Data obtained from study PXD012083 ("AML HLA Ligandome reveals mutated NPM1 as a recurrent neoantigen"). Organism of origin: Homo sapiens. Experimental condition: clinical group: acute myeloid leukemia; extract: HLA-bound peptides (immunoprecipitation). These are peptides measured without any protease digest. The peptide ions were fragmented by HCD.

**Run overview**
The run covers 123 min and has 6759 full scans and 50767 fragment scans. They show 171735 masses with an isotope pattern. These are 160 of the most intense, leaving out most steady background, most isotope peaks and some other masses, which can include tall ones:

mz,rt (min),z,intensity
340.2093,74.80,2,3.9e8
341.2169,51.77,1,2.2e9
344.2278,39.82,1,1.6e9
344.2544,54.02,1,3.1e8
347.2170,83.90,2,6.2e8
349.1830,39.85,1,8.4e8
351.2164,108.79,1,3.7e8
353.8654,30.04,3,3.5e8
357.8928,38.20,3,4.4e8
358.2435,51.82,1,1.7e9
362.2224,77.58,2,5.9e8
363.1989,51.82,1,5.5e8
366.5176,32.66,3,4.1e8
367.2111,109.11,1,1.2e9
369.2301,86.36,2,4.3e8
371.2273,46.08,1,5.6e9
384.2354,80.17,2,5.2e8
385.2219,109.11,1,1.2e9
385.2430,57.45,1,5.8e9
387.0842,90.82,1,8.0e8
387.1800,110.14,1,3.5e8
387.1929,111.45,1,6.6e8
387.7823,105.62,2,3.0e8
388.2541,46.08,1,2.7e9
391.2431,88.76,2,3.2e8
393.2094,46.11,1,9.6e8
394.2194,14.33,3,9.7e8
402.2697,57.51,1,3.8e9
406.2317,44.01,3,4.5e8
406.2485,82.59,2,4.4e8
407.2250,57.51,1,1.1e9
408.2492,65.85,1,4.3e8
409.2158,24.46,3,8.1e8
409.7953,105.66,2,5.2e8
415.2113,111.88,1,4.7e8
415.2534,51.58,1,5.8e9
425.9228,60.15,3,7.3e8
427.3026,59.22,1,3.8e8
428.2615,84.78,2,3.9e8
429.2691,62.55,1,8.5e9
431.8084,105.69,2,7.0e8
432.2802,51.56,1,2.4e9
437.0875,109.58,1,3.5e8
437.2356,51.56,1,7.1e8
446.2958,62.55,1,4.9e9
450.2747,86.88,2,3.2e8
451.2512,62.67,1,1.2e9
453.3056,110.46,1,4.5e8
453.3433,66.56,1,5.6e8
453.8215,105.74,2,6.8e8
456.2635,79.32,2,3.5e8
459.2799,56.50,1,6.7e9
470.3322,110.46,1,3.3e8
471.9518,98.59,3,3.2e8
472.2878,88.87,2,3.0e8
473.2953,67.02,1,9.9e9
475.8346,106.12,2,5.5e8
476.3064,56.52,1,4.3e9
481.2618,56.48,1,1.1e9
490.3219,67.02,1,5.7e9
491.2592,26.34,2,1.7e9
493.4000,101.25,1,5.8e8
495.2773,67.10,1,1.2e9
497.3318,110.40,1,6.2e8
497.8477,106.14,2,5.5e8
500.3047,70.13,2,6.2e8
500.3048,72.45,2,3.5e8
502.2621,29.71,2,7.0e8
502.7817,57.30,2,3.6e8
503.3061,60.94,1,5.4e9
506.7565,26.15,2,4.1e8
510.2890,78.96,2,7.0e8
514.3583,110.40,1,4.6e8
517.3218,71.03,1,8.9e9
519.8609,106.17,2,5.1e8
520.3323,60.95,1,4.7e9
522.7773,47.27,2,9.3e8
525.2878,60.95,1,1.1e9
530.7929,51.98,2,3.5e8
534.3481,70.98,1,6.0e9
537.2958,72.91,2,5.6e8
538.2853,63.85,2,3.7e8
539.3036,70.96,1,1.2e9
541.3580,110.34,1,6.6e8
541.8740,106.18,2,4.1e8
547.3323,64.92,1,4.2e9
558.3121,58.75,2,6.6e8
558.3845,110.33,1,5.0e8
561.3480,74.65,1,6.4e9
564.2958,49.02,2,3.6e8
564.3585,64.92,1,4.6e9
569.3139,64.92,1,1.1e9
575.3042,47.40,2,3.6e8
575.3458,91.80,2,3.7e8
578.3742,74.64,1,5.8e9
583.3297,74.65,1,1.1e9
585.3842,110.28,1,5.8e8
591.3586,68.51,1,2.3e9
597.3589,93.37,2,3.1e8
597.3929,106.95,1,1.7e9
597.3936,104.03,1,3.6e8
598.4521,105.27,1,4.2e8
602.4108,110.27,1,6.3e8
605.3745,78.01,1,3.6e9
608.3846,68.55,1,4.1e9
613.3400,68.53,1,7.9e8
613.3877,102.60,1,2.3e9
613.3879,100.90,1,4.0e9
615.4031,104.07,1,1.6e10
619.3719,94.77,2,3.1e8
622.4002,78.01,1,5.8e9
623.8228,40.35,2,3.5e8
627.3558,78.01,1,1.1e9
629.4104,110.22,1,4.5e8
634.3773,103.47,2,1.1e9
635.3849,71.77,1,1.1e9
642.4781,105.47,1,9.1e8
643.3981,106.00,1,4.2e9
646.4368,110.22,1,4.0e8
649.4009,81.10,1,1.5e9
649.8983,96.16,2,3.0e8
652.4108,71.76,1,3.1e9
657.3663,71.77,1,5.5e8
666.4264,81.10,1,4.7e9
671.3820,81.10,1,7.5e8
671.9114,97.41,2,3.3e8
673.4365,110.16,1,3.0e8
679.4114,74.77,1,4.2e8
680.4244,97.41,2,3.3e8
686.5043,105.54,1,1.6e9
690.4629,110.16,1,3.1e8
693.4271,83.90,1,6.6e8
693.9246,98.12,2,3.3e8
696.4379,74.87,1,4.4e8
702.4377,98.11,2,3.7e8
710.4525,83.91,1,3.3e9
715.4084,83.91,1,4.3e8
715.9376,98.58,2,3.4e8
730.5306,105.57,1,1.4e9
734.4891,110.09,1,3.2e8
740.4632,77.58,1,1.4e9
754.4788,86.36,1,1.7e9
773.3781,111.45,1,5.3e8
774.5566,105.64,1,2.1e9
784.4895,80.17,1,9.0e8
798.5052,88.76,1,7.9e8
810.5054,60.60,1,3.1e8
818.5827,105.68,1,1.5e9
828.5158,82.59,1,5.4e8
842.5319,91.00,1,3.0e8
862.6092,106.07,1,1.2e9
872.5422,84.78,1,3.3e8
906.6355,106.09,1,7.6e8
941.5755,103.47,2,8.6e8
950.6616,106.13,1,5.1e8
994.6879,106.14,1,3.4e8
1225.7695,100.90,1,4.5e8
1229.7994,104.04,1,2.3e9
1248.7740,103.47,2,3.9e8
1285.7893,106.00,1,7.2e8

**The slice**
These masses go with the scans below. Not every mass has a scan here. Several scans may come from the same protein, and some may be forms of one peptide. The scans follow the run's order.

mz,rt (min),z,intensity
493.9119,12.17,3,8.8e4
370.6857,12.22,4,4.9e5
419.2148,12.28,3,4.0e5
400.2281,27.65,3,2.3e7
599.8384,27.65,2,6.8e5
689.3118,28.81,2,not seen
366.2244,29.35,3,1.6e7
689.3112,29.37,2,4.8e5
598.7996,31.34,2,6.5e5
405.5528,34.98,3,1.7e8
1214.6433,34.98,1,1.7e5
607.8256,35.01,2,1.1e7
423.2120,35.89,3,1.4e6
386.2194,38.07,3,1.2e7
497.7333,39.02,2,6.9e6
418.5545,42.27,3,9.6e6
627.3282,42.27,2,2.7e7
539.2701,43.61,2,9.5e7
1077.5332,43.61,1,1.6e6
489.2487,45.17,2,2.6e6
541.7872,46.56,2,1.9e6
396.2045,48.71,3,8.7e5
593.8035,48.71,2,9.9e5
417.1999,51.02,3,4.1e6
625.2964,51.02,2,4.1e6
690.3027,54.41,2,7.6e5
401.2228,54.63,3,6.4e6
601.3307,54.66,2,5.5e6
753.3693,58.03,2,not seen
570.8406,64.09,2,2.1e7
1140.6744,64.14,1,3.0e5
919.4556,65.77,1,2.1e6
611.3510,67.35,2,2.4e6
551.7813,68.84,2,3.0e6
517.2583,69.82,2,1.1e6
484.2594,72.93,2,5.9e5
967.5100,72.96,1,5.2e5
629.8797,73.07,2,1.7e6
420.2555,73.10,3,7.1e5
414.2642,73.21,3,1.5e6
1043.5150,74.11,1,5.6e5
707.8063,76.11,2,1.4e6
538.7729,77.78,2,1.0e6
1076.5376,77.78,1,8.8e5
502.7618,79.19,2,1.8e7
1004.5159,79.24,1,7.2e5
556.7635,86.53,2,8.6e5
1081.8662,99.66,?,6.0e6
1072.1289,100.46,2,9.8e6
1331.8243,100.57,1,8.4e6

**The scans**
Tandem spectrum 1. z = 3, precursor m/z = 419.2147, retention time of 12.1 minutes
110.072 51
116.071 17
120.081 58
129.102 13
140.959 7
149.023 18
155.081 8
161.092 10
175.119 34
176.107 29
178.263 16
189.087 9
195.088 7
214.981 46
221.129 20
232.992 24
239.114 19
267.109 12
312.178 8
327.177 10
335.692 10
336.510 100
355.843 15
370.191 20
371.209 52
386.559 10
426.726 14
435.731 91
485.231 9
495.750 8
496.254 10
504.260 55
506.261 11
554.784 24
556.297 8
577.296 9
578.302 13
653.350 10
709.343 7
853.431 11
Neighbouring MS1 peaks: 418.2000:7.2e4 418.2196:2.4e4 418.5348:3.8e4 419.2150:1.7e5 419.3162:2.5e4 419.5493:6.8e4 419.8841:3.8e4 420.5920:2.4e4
Assignments: [(175.12, "y_1+"), (335.69, "y_5++"), (371.21, "y_6++"), (435.73, "y_7++"), (504.26, "y_8++"), (336.51, "y_8+++"), (554.78, "y_9++"), (370.19, "y_9+++"), (556.30, "y_4-NH3+"), (653.35, "y_5-NH3+"), (327.18, "y_5-NH3++"), (853.43, "y_7-NH3+"), (426.73, "y_7-H2O++"), (495.75, "y_8-NH3++"), (221.13, "a_2+"), (239.11, "internal TH"), (267.11, "internal HE"), (110.07, "imm H"), (120.08, "imm F"), (496.25, "y_8-NH3++ isotope")]
Matches:
1. FTHEAPNQRR (99%)

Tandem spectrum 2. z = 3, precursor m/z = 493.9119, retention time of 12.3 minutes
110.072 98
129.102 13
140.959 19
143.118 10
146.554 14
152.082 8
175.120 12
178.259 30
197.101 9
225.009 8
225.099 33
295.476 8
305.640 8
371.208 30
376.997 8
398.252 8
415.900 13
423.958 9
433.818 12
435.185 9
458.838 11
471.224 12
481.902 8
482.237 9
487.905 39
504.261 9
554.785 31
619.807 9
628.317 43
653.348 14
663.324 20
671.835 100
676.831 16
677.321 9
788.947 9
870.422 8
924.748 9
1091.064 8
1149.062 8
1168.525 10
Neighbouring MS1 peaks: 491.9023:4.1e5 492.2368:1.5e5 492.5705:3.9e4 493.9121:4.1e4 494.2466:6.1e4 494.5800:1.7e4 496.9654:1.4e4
Compared with scan 1, this peptide measures about 224.09 Da heavier. Recurring here: that scan's y_1+, y_6++, y_8++ and y_9++.
Assignments: [(175.12, "y_1+"), (371.21, "y_6++"), (504.26, "y_8++"), (554.79, "y_9++"), (628.32, "y_10++"), (671.84, "y_11++"), (225.10, "b_2+"), (305.64, "b_5++"), (653.35, "y_5-NH3+"), (619.81, "y_10-NH3++"), (663.32, "y_11-NH3++"), (197.10, "a_2+"), (487.91, "prec-H2O+++"), (110.07, "imm H")]
Matches:
1. HSFTHEAPNQRR (99%)

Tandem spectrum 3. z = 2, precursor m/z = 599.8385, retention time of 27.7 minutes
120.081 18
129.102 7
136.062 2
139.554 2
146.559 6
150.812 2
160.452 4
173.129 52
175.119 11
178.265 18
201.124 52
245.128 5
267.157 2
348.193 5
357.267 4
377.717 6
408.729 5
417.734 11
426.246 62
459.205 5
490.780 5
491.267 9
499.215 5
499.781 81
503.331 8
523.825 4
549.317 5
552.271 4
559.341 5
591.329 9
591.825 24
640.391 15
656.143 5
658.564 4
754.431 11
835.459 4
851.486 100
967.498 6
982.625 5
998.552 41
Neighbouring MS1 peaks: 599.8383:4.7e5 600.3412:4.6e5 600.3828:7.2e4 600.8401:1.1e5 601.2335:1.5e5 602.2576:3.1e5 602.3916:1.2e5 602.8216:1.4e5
Assignments: [(175.12, "y_1+"), (503.33, "y_4+"), (640.39, "y_5+"), (754.43, "y_6+"), (377.72, "y_6++"), (851.49, "y_7+"), (426.25, "y_7++"), (998.55, "y_8+"), (499.78, "y_8++"), (549.32, "y_9++"), (201.12, "b_2+"), (348.19, "b_3+"), (417.73, "y_7-NH3++"), (490.78, "y_8-H2O++"), (491.27, "y_8-NH3++"), (173.13, "a_2+"), (591.33, "prec-NH3++"), (245.13, "internal FP"), (120.08, "imm F")]
Matches:
1. TVFPNHTVKR (99%)

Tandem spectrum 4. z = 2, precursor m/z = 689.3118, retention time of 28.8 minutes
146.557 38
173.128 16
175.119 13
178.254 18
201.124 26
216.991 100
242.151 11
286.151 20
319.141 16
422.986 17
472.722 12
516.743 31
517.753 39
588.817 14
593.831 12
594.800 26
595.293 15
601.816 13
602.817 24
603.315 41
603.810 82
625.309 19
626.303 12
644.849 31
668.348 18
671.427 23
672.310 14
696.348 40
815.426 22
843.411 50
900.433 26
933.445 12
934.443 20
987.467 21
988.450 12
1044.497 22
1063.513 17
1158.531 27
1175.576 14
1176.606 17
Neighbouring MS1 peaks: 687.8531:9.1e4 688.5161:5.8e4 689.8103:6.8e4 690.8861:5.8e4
Assignments: [(286.15, "b_2+"), (625.31, "b_5+"), (696.35, "b_6+"), (843.41, "b_7+"), (900.43, "b_8+"), (987.47, "b_9+"), (1044.50, "b_10+"), (1158.53, "b_11+"), (668.35, "a_6+")]
Matches:
1. REPNQAFGSGNNS (99%)

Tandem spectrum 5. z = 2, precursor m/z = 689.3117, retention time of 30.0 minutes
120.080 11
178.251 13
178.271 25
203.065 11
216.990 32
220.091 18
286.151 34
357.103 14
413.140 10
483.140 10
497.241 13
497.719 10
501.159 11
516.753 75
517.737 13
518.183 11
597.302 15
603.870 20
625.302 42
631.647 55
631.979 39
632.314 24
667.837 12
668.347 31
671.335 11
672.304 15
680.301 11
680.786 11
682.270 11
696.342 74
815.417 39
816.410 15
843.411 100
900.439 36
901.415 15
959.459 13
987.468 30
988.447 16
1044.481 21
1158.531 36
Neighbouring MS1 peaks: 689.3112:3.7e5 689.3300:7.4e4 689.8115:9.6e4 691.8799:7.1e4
Same precursor as scan 4. Shared peaks include scan 4's b_2+, b_5+, b_6+, b_7+, b_8+, b_9+, b_10+ and b_11+.
Assignments: [(220.09, "y_2+"), (682.27, "y_7+"), (286.15, "b_2+"), (497.24, "b_4+"), (625.30, "b_5+"), (696.34, "b_6+"), (843.41, "b_7+"), (900.44, "b_8+"), (987.47, "b_9+"), (1044.48, "b_10+"), (1158.53, "b_11+"), (203.07, "y_2-NH3+"), (518.18, "y_6-NH3+"), (668.35, "a_6+"), (815.42, "a_7+"), (680.30, "prec-H2O++"), (680.79, "prec-NH3++"), (120.08, "imm F")]
Matches:
1. REPNQAFGSGNNS (99%)

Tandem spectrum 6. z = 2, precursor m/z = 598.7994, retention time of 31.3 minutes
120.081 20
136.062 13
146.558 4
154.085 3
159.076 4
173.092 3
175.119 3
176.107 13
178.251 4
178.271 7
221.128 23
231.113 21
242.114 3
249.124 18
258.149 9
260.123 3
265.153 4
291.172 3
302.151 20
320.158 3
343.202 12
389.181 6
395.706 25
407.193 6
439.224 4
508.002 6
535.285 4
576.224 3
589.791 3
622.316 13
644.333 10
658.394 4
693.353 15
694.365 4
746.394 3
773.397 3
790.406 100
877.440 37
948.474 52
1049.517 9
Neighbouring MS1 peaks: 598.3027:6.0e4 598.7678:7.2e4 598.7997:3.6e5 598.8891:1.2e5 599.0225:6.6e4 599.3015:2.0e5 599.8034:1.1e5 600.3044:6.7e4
Assignments: [(175.12, "y_1+"), (535.29, "y_5+"), (622.32, "y_6+"), (693.35, "y_7+"), (790.41, "y_8+"), (395.71, "y_8++"), (877.44, "y_9+"), (439.22, "y_9++"), (948.47, "y_10+"), (1049.52, "y_11+"), (249.12, "b_2+"), (320.16, "b_3+"), (407.19, "b_4+"), (231.11, "b_2-H2O+"), (302.15, "b_3-H2O+"), (389.18, "b_4-H2O+"), (221.13, "a_2+"), (589.79, "prec-H2O++"), (159.08, "internal AS"), (173.09, "internal TA"), (242.11, "internal TAS-H2O"), (260.12, "internal TAS"), (120.08, "imm F")]
Matches:
1. FTASPASSTTAR (99%)

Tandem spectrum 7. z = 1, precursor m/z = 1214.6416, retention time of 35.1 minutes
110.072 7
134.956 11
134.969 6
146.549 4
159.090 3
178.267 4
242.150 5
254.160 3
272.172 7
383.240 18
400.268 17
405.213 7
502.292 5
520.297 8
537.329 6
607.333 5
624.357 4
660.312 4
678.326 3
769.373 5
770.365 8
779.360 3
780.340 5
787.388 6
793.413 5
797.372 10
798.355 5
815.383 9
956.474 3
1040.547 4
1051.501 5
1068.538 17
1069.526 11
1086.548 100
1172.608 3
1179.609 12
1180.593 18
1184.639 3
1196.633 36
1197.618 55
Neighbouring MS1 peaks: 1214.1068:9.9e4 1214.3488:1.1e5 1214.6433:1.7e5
Assignments: [(400.27, "y_3+"), (537.33, "y_4+"), (624.36, "y_5+"), (242.15, "b_2+"), (405.21, "b_3+"), (678.33, "b_5+"), (815.38, "b_6+"), (1068.54, "b_8+"), (520.30, "y_4-NH3+"), (607.33, "y_5-NH3+"), (793.41, "y_6-NH3+"), (956.47, "y_7-NH3+"), (660.31, "b_5-H2O+"), (797.37, "b_6-H2O+"), (798.36, "b_6-NH3+"), (787.39, "a_6+"), (1040.55, "a_8+"), (1196.63, "prec-H2O+"), (1197.62, "prec-NH3+"), (254.16, "internal PR"), (110.07, "imm H"), (159.09, "imm W")]
Matches:
1. QLYWSHPRK (99%)

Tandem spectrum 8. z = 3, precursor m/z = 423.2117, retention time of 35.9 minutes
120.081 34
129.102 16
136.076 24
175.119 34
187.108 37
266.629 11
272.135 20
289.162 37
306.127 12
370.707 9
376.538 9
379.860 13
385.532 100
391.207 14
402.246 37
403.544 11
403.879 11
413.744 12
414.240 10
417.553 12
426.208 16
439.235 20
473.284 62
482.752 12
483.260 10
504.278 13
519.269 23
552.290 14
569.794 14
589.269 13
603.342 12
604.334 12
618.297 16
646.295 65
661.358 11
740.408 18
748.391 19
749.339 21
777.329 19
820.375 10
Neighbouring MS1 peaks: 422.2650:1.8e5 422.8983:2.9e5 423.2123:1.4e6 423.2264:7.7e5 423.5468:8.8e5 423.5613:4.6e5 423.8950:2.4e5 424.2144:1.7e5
Assignments: [(175.12, "y_1+"), (289.16, "y_2+"), (402.25, "y_3+"), (473.28, "y_4+"), (519.27, "y_9++"), (569.79, "y_10++"), (272.14, "y_2-NH3+"), (266.63, "b_4-H2O++"), (589.27, "b_5-H2O+"), (646.30, "b_6-H2O+"), (777.33, "b_7-H2O+"), (136.08, "imm Y")]
Matches:
1. ETYRGGMAINR (99%)

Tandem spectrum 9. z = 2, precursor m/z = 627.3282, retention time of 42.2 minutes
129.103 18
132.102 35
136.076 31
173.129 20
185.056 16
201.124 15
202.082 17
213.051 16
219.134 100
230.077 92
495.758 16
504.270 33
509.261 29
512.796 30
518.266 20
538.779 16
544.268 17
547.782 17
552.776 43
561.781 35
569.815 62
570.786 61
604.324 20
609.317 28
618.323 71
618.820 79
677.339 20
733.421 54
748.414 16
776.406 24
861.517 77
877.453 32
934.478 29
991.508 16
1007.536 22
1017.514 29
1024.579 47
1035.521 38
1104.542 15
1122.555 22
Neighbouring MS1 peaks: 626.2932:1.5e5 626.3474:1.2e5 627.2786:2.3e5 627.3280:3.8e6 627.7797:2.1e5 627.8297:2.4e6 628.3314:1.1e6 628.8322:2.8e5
Assignments: [(132.10, "y_1+"), (219.13, "y_2+"), (733.42, "y_7+"), (861.52, "y_8+"), (1024.58, "y_9+"), (512.80, "y_9++"), (569.82, "y_10++"), (230.08, "b_2+"), (677.34, "b_5+"), (776.41, "b_6+"), (877.45, "b_7+"), (934.48, "b_8+"), (1035.52, "b_9+"), (518.27, "b_9++"), (1122.56, "b_10+"), (561.78, "b_10++"), (201.12, "y_2-H2O+"), (213.05, "b_2-NH3+"), (1017.51, "b_9-H2O+"), (509.26, "b_9-H2O++"), (1104.54, "b_10-H2O+"), (552.78, "b_10-H2O++"), (202.08, "a_2+"), (748.41, "a_6+"), (618.32, "prec-H2O++"), (618.82, "prec-NH3++"), (136.08, "imm Y")]
Matches:
1. DNYKRVTGTSL (99%)

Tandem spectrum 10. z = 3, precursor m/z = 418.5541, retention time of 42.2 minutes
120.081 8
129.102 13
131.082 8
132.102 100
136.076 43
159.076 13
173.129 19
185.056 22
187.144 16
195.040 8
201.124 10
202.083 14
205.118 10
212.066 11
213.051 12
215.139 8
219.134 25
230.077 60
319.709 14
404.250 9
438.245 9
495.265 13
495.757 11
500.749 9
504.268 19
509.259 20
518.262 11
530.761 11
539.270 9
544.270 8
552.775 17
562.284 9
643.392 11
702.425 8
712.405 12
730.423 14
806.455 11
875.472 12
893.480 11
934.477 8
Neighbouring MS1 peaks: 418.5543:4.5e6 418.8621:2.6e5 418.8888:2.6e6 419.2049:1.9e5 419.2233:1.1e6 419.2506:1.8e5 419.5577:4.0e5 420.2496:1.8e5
Same neutral mass as scan 9, at another charge and at about the same time. The peaks in common include scan 9's b_2+, b_8+, b_9++, y_1+ and y_2+.
Assignments: [(132.10, "y_1+"), (219.13, "y_2+"), (230.08, "b_2+"), (934.48, "b_8+"), (518.26, "b_9++"), (201.12, "y_2-H2O+"), (212.07, "b_2-H2O+"), (213.05, "b_2-NH3+"), (509.26, "b_9-H2O++"), (552.78, "b_10-H2O++"), (202.08, "a_2+"), (131.08, "internal TG-CO"), (159.08, "internal TG"), (136.08, "imm Y")]
Matches:
1. DNYKRVTGTSL (90%)

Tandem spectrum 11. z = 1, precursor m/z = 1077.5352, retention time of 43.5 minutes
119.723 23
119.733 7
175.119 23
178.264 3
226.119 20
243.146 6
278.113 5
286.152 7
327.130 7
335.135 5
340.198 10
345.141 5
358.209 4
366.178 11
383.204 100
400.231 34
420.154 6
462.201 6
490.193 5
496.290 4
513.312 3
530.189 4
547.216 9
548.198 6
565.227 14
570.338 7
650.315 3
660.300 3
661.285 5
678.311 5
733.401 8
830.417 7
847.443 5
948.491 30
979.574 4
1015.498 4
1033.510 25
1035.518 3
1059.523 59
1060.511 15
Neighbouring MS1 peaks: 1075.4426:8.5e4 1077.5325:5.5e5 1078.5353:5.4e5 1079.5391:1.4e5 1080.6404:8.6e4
Assignments: [(175.12, "y_1+"), (400.23, "y_3+"), (513.31, "y_4+"), (570.34, "y_5+"), (733.40, "y_6+"), (847.44, "y_7+"), (948.49, "y_8+"), (345.14, "b_3+"), (565.23, "b_5+"), (678.31, "b_6+"), (496.29, "y_4-NH3+"), (830.42, "y_7-NH3+"), (490.19, "b_4-H2O+"), (547.22, "b_5-H2O+"), (548.20, "b_5-NH3+"), (660.30, "b_6-H2O+"), (661.29, "b_6-NH3+"), (650.32, "a_6+"), (1059.52, "prec-H2O+"), (1060.51, "prec-NH3+"), (226.12, "internal PQ"), (278.11, "internal NY"), (335.14, "internal NYG")]
Matches:
1. ETNYGIPQR (99%)

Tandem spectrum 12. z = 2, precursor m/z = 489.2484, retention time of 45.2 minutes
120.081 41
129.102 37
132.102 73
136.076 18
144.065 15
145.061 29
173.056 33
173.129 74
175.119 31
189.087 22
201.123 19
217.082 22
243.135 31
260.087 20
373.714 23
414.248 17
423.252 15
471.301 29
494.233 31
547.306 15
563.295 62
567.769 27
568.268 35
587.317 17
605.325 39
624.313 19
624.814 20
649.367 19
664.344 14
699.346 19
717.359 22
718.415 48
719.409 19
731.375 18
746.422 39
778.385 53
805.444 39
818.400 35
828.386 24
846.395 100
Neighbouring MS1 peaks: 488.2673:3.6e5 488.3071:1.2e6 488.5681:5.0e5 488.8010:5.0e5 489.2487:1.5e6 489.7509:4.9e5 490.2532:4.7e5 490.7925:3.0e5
Assignments: [(132.10, "y_1+"), (605.33, "y_5+"), (718.42, "y_6+"), (805.44, "y_7+"), (173.06, "b_2+"), (260.09, "b_3+"), (717.36, "b_7+"), (846.40, "b_8+"), (243.14, "y_2-H2O+"), (587.32, "y_5-H2O+"), (699.35, "b_7-H2O+"), (828.39, "b_8-H2O+"), (145.06, "a_2+"), (818.40, "a_8+"), (414.25, "internal GSIR")]
Matches:
1. DGSIRTSEL (99%)

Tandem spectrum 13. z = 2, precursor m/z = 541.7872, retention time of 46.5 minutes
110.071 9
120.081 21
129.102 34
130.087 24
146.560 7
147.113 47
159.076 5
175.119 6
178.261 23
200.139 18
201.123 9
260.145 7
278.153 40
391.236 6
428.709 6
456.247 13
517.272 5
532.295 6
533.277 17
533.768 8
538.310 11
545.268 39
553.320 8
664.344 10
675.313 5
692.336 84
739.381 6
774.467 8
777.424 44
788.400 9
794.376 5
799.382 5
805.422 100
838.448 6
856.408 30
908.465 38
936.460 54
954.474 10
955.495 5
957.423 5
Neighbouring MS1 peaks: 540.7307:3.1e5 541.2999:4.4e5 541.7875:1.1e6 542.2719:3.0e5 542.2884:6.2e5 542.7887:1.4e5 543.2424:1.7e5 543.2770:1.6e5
Assignments: [(147.11, "y_1+"), (278.15, "y_2+"), (391.24, "y_3+"), (538.31, "y_4+"), (545.27, "b_5+"), (692.34, "b_6+"), (805.42, "b_7+"), (936.46, "b_8+"), (129.10, "y_1-H2O+"), (130.09, "y_1-NH3+"), (260.15, "y_2-H2O+"), (675.31, "b_6-NH3+"), (788.40, "b_7-NH3+"), (517.27, "a_5+"), (664.34, "a_6+"), (777.42, "a_7+"), (908.47, "a_8+"), (533.28, "prec-NH3++"), (159.08, "internal SA"), (120.08, "imm F")]
Matches:
1. RTSAEFLMK (99%)

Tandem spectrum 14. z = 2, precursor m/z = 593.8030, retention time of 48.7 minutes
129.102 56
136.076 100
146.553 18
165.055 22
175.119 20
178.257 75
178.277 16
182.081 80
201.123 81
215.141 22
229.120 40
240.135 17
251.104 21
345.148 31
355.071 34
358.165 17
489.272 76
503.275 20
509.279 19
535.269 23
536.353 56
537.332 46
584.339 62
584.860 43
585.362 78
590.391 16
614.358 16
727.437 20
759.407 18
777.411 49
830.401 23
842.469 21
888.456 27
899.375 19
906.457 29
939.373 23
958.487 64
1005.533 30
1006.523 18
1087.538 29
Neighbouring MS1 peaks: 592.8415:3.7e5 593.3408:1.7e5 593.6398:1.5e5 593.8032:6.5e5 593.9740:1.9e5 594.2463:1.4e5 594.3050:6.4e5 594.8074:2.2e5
Assignments: [(182.08, "y_1+"), (345.15, "y_2+"), (830.40, "y_6+"), (958.49, "y_7+"), (1087.54, "y_8+"), (229.12, "b_2+"), (727.44, "b_6+"), (842.47, "b_7+"), (1005.53, "b_8+"), (503.28, "b_8++"), (535.27, "y_8-H2O++"), (201.12, "a_2+"), (358.17, "internal LED"), (136.08, "imm Y")]
Matches:
1. VEKKLEDYY (99%)

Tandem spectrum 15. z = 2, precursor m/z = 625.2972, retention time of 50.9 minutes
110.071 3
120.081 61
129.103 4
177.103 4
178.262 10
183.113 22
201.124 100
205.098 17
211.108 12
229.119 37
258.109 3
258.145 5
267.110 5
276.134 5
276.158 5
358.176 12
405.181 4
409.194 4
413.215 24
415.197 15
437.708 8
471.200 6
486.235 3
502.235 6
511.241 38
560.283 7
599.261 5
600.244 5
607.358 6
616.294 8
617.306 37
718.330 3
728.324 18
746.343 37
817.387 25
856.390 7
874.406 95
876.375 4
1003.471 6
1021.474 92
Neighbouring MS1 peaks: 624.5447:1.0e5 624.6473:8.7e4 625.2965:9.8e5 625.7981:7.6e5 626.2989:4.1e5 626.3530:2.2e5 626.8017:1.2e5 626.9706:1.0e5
Assignments: [(276.16, "y_2+"), (413.22, "y_3+"), (560.28, "y_4+"), (617.31, "y_5+"), (746.34, "y_6+"), (817.39, "y_7+"), (409.19, "y_7++"), (874.41, "y_8+"), (437.71, "y_8++"), (1021.47, "y_9+"), (511.24, "y_9++"), (229.12, "b_2+"), (129.10, "y_1-H2O+"), (258.15, "y_2-H2O+"), (856.39, "y_8-H2O+"), (1003.47, "y_9-H2O+"), (502.24, "y_9-H2O++"), (211.11, "b_2-H2O+"), (358.18, "b_3-H2O+"), (415.20, "b_4-H2O+"), (486.24, "b_5-H2O+"), (201.12, "a_2+"), (616.29, "prec-H2O++"), (177.10, "internal FG-CO"), (205.10, "internal FG"), (258.11, "internal GAE"), (267.11, "internal HE"), (276.13, "internal FGA"), (471.20, "internal EGFH"), (110.07, "imm H"), (120.08, "imm F")]
Matches:
1. EVFGAEGFHEK (99%)

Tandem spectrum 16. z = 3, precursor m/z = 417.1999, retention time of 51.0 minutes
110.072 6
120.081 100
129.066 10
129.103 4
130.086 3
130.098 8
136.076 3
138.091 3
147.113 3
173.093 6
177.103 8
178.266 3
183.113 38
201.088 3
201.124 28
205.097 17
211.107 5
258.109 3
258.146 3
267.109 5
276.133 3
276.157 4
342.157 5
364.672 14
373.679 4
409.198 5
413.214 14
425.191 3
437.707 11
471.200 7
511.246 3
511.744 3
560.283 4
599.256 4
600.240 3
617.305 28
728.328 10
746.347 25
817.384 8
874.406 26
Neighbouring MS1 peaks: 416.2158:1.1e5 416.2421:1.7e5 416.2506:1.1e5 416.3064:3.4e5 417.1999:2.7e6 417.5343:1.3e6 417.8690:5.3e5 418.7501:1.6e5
The same neutral mass as scan 15, at another charge and at about the same time. Recurring here: that scan's y_4+, y_5+, y_6+, y_7+, y_7++, y_8+, y_8++ and y_9++.
Assignments: [(147.11, "y_1+"), (276.16, "y_2+"), (413.21, "y_3+"), (560.28, "y_4+"), (617.31, "y_5+"), (746.35, "y_6+"), (373.68, "y_6++"), (817.38, "y_7+"), (409.20, "y_7++"), (874.41, "y_8+"), (437.71, "y_8++"), (511.25, "y_9++"), (129.10, "y_1-H2O+"), (130.09, "y_1-NH3+"), (258.15, "y_2-H2O+"), (364.67, "y_6-H2O++"), (211.11, "b_2-H2O+"), (201.12, "a_2+"), (129.07, "internal GA"), (173.09, "internal AE-CO"), (177.10, "internal FG-CO"), (201.09, "internal AE"), (205.10, "internal FG"), (258.11, "internal GAE"), (267.11, "internal HE"), (276.13, "internal FGA"), (342.16, "internal GFH"), (471.20, "internal EGFH"), (110.07, "imm H"), (120.08, "imm F"), (511.74, "y_9++ isotope")]
Matches:
1. EVFGAEGFHEK (99%)

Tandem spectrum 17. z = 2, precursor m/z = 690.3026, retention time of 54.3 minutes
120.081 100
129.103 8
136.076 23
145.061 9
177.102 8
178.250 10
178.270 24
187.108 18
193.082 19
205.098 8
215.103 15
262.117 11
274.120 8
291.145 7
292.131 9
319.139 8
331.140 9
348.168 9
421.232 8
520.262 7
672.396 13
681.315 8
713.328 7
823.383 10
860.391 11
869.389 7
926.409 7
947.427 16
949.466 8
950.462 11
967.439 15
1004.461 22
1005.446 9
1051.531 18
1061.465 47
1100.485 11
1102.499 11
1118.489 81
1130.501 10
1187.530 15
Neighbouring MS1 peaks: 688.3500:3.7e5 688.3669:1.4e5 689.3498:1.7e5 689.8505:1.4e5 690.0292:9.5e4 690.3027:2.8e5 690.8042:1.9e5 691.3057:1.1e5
Assignments: [(193.08, "y_2+"), (713.33, "y_7+"), (860.39, "y_8+"), (947.43, "y_9+"), (1004.46, "y_10+"), (1061.47, "y_11+"), (1118.49, "y_12+"), (262.12, "b_3+"), (319.14, "b_4+"), (823.38, "b_9+"), (967.44, "b_11+"), (1130.50, "b_12+"), (1187.53, "b_13+"), (1100.49, "y_12-H2O+"), (291.15, "a_4+"), (145.06, "internal GS"), (177.10, "internal GF-CO"), (205.10, "internal GF"), (274.12, "internal GSF-H2O"), (292.13, "internal GSF"), (120.08, "imm F"), (136.08, "imm Y")]
Matches:
1. GGFGGGSFRGSYGSS (99%)

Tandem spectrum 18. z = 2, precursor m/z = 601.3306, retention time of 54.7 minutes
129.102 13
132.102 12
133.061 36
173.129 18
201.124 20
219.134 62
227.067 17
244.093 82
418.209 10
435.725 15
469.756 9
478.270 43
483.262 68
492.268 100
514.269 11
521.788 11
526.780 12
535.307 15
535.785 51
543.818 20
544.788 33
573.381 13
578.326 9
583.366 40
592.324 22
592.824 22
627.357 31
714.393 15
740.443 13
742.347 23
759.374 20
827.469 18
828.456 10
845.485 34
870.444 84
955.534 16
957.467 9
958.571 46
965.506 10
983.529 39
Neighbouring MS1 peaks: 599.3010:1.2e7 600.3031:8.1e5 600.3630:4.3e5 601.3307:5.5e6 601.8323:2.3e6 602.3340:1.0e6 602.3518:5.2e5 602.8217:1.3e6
Assignments: [(132.10, "y_1+"), (219.13, "y_2+"), (845.49, "y_7+"), (958.57, "y_8+"), (543.82, "y_9++"), (244.09, "b_2+"), (742.35, "b_6+"), (870.44, "b_7+"), (435.73, "b_7++"), (983.53, "b_8+"), (492.27, "b_8++"), (535.79, "b_9++"), (201.12, "y_2-H2O+"), (827.47, "y_7-H2O+"), (828.46, "y_7-NH3+"), (535.31, "y_9-NH3++"), (227.07, "b_2-NH3+"), (483.26, "b_8-H2O++"), (526.78, "b_9-H2O++"), (955.53, "a_8+"), (592.32, "prec-H2O++"), (592.82, "prec-NH3++")]
Matches:
1. DQLNRDKLSL (99%)

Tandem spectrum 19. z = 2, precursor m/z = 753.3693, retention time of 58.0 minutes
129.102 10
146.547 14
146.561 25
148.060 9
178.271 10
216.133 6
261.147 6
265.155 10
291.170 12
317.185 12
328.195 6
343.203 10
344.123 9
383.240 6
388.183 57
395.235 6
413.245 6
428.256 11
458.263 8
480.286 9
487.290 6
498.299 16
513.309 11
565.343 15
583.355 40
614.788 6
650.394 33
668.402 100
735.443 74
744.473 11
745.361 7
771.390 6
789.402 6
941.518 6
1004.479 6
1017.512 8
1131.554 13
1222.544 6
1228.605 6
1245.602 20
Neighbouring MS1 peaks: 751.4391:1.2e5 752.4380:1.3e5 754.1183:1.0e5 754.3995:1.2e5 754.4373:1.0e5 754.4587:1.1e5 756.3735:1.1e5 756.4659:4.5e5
Assignments: [(148.06, "y_1+"), (261.15, "y_2+"), (216.13, "b_2+"), (458.26, "b_4+"), (789.40, "b_7+"), (1017.51, "b_9+"), (1131.55, "b_10+"), (1245.60, "b_11+"), (771.39, "b_7-H2O+"), (614.79, "b_11-NH3++"), (317.19, "a_3+")]
Matches:
1. SKELTTEIDNNIE (99%)

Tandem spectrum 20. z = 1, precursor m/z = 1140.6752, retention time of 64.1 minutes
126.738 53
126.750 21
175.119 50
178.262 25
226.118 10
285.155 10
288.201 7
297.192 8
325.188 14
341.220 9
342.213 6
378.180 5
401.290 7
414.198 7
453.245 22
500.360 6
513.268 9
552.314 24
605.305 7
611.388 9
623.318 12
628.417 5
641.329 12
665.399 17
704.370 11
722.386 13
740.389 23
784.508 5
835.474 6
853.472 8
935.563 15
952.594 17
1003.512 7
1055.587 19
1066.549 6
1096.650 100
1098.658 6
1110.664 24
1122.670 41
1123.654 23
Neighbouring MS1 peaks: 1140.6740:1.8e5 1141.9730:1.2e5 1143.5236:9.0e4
Assignments: [(175.12, "y_1+"), (288.20, "y_2+"), (401.29, "y_3+"), (500.36, "y_4+"), (628.42, "y_5+"), (784.51, "y_7+"), (952.59, "y_9+"), (414.20, "b_5+"), (513.27, "b_6+"), (641.33, "b_7+"), (740.39, "b_8+"), (853.47, "b_9+"), (611.39, "y_5-NH3+"), (935.56, "y_9-NH3+"), (623.32, "b_7-H2O+"), (722.39, "b_8-H2O+"), (835.47, "b_9-H2O+"), (1122.67, "prec-H2O+"), (1123.65, "prec-NH3+"), (226.12, "internal PAG"), (285.16, "internal GVQ"), (325.19, "internal PAGV"), (341.22, "internal QVI"), (453.25, "internal PAGVQ"), (552.31, "internal PAGVQV")]
Matches:
1. STPAGVQVILR (99%)

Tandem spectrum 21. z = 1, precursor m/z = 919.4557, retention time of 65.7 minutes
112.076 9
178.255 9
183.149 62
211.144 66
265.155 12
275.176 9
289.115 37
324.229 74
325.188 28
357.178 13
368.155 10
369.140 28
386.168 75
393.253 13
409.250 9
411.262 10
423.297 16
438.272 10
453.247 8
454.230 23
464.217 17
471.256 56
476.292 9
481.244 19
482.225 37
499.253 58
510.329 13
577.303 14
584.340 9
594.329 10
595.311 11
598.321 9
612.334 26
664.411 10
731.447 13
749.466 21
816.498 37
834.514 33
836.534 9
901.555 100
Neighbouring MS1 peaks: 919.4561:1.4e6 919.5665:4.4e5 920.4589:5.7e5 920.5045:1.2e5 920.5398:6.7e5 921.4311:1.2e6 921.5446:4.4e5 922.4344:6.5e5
Assignments: [(289.12, "b_3+"), (386.17, "b_4+"), (499.25, "b_5+"), (612.33, "b_6+"), (368.16, "b_4-H2O+"), (369.14, "b_4-NH3+"), (481.24, "b_5-H2O+"), (482.23, "b_5-NH3+"), (594.33, "b_6-H2O+"), (595.31, "b_6-NH3+"), (471.26, "a_5+"), (584.34, "a_6+"), (324.23, "internal PII"), (325.19, "internal NPI"), (423.30, "internal PIIV"), (438.27, "internal NPII"), (510.33, "internal PIIVS")]
Matches:
1. SSNPIIVSC (85%)
2. anything else (15%)

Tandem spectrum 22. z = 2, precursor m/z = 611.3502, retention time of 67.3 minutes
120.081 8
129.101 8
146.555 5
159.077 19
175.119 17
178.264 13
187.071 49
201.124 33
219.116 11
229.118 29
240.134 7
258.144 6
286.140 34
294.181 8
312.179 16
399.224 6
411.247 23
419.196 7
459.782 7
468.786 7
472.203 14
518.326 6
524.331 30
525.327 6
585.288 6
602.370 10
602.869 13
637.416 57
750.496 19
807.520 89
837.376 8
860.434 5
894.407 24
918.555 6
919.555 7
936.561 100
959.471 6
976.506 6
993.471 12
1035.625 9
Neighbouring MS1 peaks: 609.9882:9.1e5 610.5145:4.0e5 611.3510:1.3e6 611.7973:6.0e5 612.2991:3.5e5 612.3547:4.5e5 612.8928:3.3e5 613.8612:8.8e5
Assignments: [(175.12, "y_1+"), (312.18, "y_2+"), (411.25, "y_3+"), (524.33, "y_4+"), (637.42, "y_5+"), (750.50, "y_6+"), (807.52, "y_7+"), (936.56, "y_8+"), (468.79, "y_8++"), (1035.63, "y_9+"), (518.33, "y_9++"), (187.07, "b_2+"), (286.14, "b_3+"), (472.20, "b_5+"), (585.29, "b_6+"), (918.56, "y_8-H2O+"), (459.78, "y_8-H2O++"), (159.08, "a_2+"), (258.14, "a_3+"), (201.12, "internal VE-CO"), (229.12, "internal VE"), (399.22, "internal VEGI")]
Matches:
1. DAVEGILIVHR (99%)

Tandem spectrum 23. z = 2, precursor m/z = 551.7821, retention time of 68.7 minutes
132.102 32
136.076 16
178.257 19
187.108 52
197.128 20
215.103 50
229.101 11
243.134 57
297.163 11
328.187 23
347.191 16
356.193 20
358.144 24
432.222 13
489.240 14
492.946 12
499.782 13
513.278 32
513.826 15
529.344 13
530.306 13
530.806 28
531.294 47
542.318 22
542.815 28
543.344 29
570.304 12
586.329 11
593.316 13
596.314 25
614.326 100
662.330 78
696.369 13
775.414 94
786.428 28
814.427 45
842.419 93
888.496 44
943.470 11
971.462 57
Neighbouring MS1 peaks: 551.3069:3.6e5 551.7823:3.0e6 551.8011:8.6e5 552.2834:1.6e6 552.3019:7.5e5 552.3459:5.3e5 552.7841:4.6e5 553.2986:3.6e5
Assignments: [(132.10, "y_1+"), (489.24, "y_4+"), (513.28, "b_4+"), (614.33, "b_5+"), (356.19, "b_6++"), (842.42, "b_7+"), (971.46, "b_8+"), (243.13, "y_2-H2O+"), (596.31, "b_5-H2O+"), (347.19, "b_6-H2O++"), (586.33, "a_5+"), (814.43, "a_7+"), (943.47, "a_8+"), (358.14, "internal PME")]
Matches:
1. NRLETPMEL (99%)

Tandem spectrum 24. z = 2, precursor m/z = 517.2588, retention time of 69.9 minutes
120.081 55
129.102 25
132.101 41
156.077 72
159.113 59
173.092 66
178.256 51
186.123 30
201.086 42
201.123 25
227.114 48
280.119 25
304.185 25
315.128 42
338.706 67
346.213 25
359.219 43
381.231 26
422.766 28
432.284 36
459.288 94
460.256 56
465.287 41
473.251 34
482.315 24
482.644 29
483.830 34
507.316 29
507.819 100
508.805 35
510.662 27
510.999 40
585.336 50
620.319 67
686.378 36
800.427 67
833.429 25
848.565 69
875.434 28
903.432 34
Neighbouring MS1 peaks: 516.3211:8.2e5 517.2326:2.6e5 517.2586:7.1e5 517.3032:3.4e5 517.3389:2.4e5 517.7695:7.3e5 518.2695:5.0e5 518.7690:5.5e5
Assignments: [(156.08, "y_1+"), (227.11, "y_2+"), (473.25, "y_4+"), (620.32, "y_5+"), (833.43, "y_7+"), (201.09, "b_2+"), (315.13, "b_3+"), (173.09, "a_2+"), (120.08, "imm F")]
Matches:
1. AENVFFVAH (99%)

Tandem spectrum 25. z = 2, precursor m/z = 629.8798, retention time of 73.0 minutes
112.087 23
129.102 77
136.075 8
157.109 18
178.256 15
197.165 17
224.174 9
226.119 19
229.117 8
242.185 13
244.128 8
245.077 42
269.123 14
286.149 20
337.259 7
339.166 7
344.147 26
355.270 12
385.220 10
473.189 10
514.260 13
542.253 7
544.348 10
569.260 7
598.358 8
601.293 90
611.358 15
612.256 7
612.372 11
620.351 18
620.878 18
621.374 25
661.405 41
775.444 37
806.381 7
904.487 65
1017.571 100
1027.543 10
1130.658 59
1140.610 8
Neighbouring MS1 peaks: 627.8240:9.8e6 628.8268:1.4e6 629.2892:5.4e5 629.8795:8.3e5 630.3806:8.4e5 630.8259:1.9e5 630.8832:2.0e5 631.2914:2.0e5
Assignments: [(661.41, "y_5+"), (775.44, "y_6+"), (904.49, "y_7+"), (1017.57, "y_8+"), (1130.66, "y_9+"), (242.19, "b_2+"), (355.27, "b_3+"), (598.36, "b_5+"), (224.17, "b_2-H2O+"), (337.26, "b_3-H2O+"), (620.88, "prec-H2O++"), (621.37, "prec-NH3++"), (112.09, "imm R-NH3"), (136.08, "imm Y")]
Matches:
1. KLIENPLLRY (99%)

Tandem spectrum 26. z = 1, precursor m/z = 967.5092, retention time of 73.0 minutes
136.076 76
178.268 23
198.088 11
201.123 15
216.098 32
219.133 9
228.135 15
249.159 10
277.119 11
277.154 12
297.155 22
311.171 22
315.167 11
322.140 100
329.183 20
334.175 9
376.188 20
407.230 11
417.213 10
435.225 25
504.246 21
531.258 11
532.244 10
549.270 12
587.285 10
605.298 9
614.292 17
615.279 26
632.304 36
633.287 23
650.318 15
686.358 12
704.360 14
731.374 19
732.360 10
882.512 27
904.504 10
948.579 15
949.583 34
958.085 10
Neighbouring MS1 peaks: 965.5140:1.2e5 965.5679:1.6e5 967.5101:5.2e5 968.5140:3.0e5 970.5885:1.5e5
Assignments: [(219.13, "y_2+"), (322.14, "b_3+"), (435.23, "b_4+"), (549.27, "b_5+"), (650.32, "b_6+"), (201.12, "y_2-H2O+"), (417.21, "b_4-H2O+"), (531.26, "b_5-H2O+"), (532.24, "b_5-NH3+"), (632.30, "b_6-H2O+"), (633.29, "b_6-NH3+"), (731.37, "b_7-H2O+"), (732.36, "b_7-NH3+"), (407.23, "a_4+"), (198.09, "internal NT-H2O"), (216.10, "internal NT"), (228.14, "internal LN"), (249.16, "internal YL-CO"), (277.15, "internal YL"), (297.16, "internal NTV-H2O"), (311.17, "internal LNT-H2O"), (315.17, "internal NTV"), (329.18, "internal LNT"), (334.18, "internal GYL"), (136.08, "imm Y")]
Matches:
1. TGYLNTVTV (95%)

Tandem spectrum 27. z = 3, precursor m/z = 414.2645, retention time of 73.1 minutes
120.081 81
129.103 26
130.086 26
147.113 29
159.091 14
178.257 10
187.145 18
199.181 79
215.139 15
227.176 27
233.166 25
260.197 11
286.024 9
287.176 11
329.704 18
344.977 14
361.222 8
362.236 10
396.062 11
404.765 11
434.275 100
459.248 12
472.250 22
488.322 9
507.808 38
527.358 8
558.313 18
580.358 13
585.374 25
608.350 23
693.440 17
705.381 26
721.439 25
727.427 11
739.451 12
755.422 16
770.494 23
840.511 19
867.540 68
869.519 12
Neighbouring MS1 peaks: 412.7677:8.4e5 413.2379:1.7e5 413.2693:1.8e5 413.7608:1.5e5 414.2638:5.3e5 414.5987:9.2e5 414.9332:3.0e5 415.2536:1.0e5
Assignments: [(147.11, "y_1+"), (260.20, "y_2+"), (187.15, "y_3++"), (527.36, "y_5+"), (770.49, "y_7+"), (867.54, "y_8+"), (434.28, "y_8++"), (507.81, "y_9++"), (227.18, "b_2+"), (129.10, "y_1-H2O+"), (130.09, "y_1-NH3+"), (199.18, "a_2+"), (608.35, "internal PSRPGL"), (120.08, "imm F")]
Matches:
1. LLFPSRPGLLK (99%)

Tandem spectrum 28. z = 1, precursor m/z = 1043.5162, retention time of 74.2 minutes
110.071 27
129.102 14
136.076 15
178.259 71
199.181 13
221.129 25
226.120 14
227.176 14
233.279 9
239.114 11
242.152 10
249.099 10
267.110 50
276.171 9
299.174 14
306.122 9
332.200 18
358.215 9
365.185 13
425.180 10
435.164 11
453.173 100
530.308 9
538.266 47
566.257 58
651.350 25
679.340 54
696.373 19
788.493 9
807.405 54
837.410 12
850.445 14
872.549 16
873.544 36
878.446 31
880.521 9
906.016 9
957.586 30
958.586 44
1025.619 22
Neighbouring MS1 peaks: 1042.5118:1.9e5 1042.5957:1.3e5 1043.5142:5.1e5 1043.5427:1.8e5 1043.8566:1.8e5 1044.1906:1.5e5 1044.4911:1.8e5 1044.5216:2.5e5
Assignments: [(365.19, "y_3+"), (267.11, "b_2+"), (453.17, "b_4+"), (566.26, "b_5+"), (679.34, "b_6+"), (807.41, "b_7+"), (878.45, "b_8+"), (435.16, "b_4-H2O+"), (239.11, "a_2+"), (425.18, "a_4+"), (538.27, "a_5+"), (651.35, "a_6+"), (850.45, "a_8+"), (199.18, "internal IL-CO"), (227.18, "internal IL"), (242.15, "internal LQ"), (110.07, "imm H")]
Matches:
1. HEGEILQAF (99%)

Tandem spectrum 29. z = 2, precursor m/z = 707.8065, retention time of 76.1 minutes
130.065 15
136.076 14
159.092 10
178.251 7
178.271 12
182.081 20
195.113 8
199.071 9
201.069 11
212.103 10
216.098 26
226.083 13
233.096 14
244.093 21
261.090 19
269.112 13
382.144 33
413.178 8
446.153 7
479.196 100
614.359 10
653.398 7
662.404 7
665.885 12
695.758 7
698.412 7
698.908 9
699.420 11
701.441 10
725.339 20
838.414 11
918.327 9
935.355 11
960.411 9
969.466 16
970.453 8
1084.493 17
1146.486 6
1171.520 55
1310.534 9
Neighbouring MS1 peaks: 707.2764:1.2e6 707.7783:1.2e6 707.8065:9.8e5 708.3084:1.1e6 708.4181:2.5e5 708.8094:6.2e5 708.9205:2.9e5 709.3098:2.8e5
Assignments: [(182.08, "y_1+"), (269.11, "y_2+"), (725.34, "y_5+"), (838.41, "y_6+"), (969.47, "y_7+"), (1084.49, "y_8+"), (1171.52, "y_9+"), (244.09, "b_2+"), (446.15, "b_4+"), (960.41, "b_8+"), (1146.49, "b_9+"), (226.08, "b_2-H2O+"), (216.10, "a_2+"), (136.08, "imm Y"), (159.09, "imm W")]
Matches:
1. NESDMIRNWSY (99%)

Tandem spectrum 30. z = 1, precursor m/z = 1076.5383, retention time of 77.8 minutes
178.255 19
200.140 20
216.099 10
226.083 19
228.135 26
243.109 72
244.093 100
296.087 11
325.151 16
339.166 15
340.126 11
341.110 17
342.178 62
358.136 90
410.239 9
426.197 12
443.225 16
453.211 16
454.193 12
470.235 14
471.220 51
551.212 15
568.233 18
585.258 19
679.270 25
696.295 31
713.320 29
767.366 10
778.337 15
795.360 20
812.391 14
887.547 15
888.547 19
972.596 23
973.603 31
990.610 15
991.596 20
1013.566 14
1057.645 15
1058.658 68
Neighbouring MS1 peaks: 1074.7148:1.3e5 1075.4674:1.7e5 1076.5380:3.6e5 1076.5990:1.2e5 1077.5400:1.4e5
Assignments: [(244.09, "b_2+"), (358.14, "b_3+"), (471.22, "b_4+"), (585.26, "b_5+"), (713.32, "b_6+"), (812.39, "b_7+"), (453.21, "b_4-H2O+"), (454.19, "b_4-NH3+"), (568.23, "b_5-NH3+"), (696.30, "b_6-NH3+"), (795.36, "b_7-NH3+"), (216.10, "a_2+"), (443.23, "a_4+"), (342.18, "internal NIN"), (470.24, "internal NINQ")]
Matches:
1. NENINQVVF (99%)

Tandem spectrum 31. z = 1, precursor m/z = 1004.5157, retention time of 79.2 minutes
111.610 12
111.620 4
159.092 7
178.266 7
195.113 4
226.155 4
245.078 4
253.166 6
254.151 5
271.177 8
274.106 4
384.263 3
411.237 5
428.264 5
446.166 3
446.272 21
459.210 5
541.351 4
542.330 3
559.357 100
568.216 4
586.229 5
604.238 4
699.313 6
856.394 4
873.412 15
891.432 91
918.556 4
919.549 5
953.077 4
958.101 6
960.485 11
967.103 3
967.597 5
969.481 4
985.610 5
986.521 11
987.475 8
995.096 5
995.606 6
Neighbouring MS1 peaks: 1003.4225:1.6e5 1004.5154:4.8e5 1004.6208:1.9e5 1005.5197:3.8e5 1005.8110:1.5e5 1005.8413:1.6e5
Assignments: [(559.36, "y_5+"), (446.17, "b_4+"), (604.24, "b_6+"), (873.41, "b_8+"), (541.35, "y_5-H2O+"), (542.33, "y_5-NH3+"), (586.23, "b_6-H2O+"), (699.31, "b_7-H2O+"), (856.39, "b_8-NH3+"), (986.52, "prec-H2O+"), (987.48, "prec-NH3+"), (274.11, "internal DGT"), (428.26, "internal GTLR"), (159.09, "imm W")]
Matches:
1. GSWDGTLRL (90%)

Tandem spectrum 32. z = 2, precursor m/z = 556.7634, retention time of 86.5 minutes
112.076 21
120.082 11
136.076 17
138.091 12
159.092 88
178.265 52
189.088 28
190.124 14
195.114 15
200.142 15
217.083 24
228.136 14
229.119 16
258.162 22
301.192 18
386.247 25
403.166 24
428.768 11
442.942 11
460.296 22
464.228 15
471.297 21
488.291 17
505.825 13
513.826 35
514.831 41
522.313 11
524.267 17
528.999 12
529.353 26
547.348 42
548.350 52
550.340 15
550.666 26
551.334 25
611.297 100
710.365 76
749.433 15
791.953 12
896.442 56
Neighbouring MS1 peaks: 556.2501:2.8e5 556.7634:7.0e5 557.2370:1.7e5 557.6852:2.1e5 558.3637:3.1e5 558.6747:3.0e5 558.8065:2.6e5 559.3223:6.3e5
Assignments: [(524.27, "y_4+"), (611.30, "y_5+"), (710.37, "y_6+"), (896.44, "y_7+"), (217.08, "b_2+"), (403.17, "b_3+"), (189.09, "a_2+"), (120.08, "imm F"), (159.09, "imm W")]
Matches:
1. SEWVSCVRF (99%)

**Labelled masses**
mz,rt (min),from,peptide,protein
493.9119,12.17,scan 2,HSFTHEAPNQRR,WDR6
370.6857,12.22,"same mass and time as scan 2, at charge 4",HSFTHEAPNQRR,WDR6
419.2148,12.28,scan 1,FTHEAPNQRR,WDR6
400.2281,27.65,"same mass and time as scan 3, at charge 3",TVFPNHTVKR,ARID2
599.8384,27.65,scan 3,TVFPNHTVKR,ARID2
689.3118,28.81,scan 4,REPNQAFGSGNNS,TARDBP
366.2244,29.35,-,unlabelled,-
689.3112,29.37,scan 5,REPNQAFGSGNNS,TARDBP
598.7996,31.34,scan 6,FTASPASSTTAR,PDLIM1
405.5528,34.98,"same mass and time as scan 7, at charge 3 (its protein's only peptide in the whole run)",QLYWSHPRK,RPS29 (rests on one peptide)
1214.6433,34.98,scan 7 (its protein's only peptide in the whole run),QLYWSHPRK,RPS29 (rests on one peptide)
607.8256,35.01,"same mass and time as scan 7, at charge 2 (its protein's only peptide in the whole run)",QLYWSHPRK,RPS29 (rests on one peptide)
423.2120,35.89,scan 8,ETYRGGMAINR,COASY
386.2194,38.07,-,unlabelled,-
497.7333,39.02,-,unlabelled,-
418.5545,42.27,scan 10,DNYKRVTGTSL,PANK2 (or a close relative)
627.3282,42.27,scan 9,DNYKRVTGTSL,PANK2 (or a close relative)
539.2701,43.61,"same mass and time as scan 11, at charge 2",ETNYGIPQR,RACK1
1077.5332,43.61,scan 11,ETNYGIPQR,RACK1
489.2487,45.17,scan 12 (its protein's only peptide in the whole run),DGSIRTSEL,SDHA (rests on one peptide)
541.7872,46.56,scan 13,RTSAEFLMK,SHCBP1
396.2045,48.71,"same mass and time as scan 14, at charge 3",VEKKLEDYY,STXBP3
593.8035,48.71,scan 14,VEKKLEDYY,STXBP3
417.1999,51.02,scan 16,EVFGAEGFHEK,LPXN
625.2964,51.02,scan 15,EVFGAEGFHEK,LPXN
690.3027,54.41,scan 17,GGFGGGSFRGSYGSS,"KRT10 (or a close relative), a contaminant"
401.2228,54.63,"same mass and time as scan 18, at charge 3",DQLNRDKLSL,CNTRL
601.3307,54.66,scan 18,DQLNRDKLSL,CNTRL
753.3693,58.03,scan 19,SKELTTEIDNNIE,"KRT10 (or a close relative), a contaminant"
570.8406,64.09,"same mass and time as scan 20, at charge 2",STPAGVQVILR,MRPL34
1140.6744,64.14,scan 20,STPAGVQVILR,MRPL34
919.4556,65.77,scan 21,SSNPIIVSC,RACK1
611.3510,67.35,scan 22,DAVEGILIVHR,SHCBP1
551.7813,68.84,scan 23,NRLETPMEL,VPS13D
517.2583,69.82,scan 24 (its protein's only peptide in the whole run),AENVFFVAH,ARB2A (rests on one peptide)
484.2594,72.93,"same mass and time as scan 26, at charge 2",TGYLNTVTV,RACK1
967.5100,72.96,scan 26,TGYLNTVTV,RACK1
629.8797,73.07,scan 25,KLIENPLLRY,SHCBP1
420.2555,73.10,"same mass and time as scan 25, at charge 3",KLIENPLLRY,SHCBP1
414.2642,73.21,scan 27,LLFPSRPGLLK,WDR6
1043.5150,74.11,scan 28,HEGEILQAF,WDR6
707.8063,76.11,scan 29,NESDMIRNWSY,STXBP3
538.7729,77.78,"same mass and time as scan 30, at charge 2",NENINQVVF,PANK2
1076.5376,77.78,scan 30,NENINQVVF,PANK2
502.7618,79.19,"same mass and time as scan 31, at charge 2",GSWDGTLRL,RACK1
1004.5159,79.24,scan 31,GSWDGTLRL,RACK1
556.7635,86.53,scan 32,SEWVSCVRF,RACK1
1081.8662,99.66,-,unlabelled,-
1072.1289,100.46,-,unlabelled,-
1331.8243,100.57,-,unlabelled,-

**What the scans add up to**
- Scans 1, 2, 27 and 28: 4 peptides of tRNA (34-2'-O)-methyltransferase regulator WDR6 (WDR6, Q9NNW5). These scans cover residues 285-293, 516-526 and 917-928 of its 1121 residues.
- Scans 9, 10 and 30: 2 peptides of Pantothenate kinase 2, mitochondrial (PANK2, Q9BZ23). These scans cover residues 403-413 and 511-519 of its 570 residues. 1 of the peptides could also come from a close relative.
- Scans 11, 21, 26, 31 and 32: 5 peptides of Small ribosomal subunit protein RACK1 (RACK1, P63244). These scans cover residues 49-57, 81-89, 148-156, 160-168 and 192-200 of its 317 residues.
- Scans 13, 22 and 25: 3 peptides of SHC SH2 domain-binding protein 1 (SHCBP1, Q8NEM2). These scans cover residues 300-309, 442-452 and 472-480 of its 672 residues.
- Scans 14 and 29: 2 peptides of Syntaxin-binding protein 3 (STXBP3, O00186). These scans cover residues 211-219 and 434-444 of its 592 residues.
- Scans 17 and 19: 2 peptides of Keratin, type I cytoskeletal 10 (KRT10, P13645), a common contaminant. These scans cover residues 78-92 and 344-356 of its 584 residues.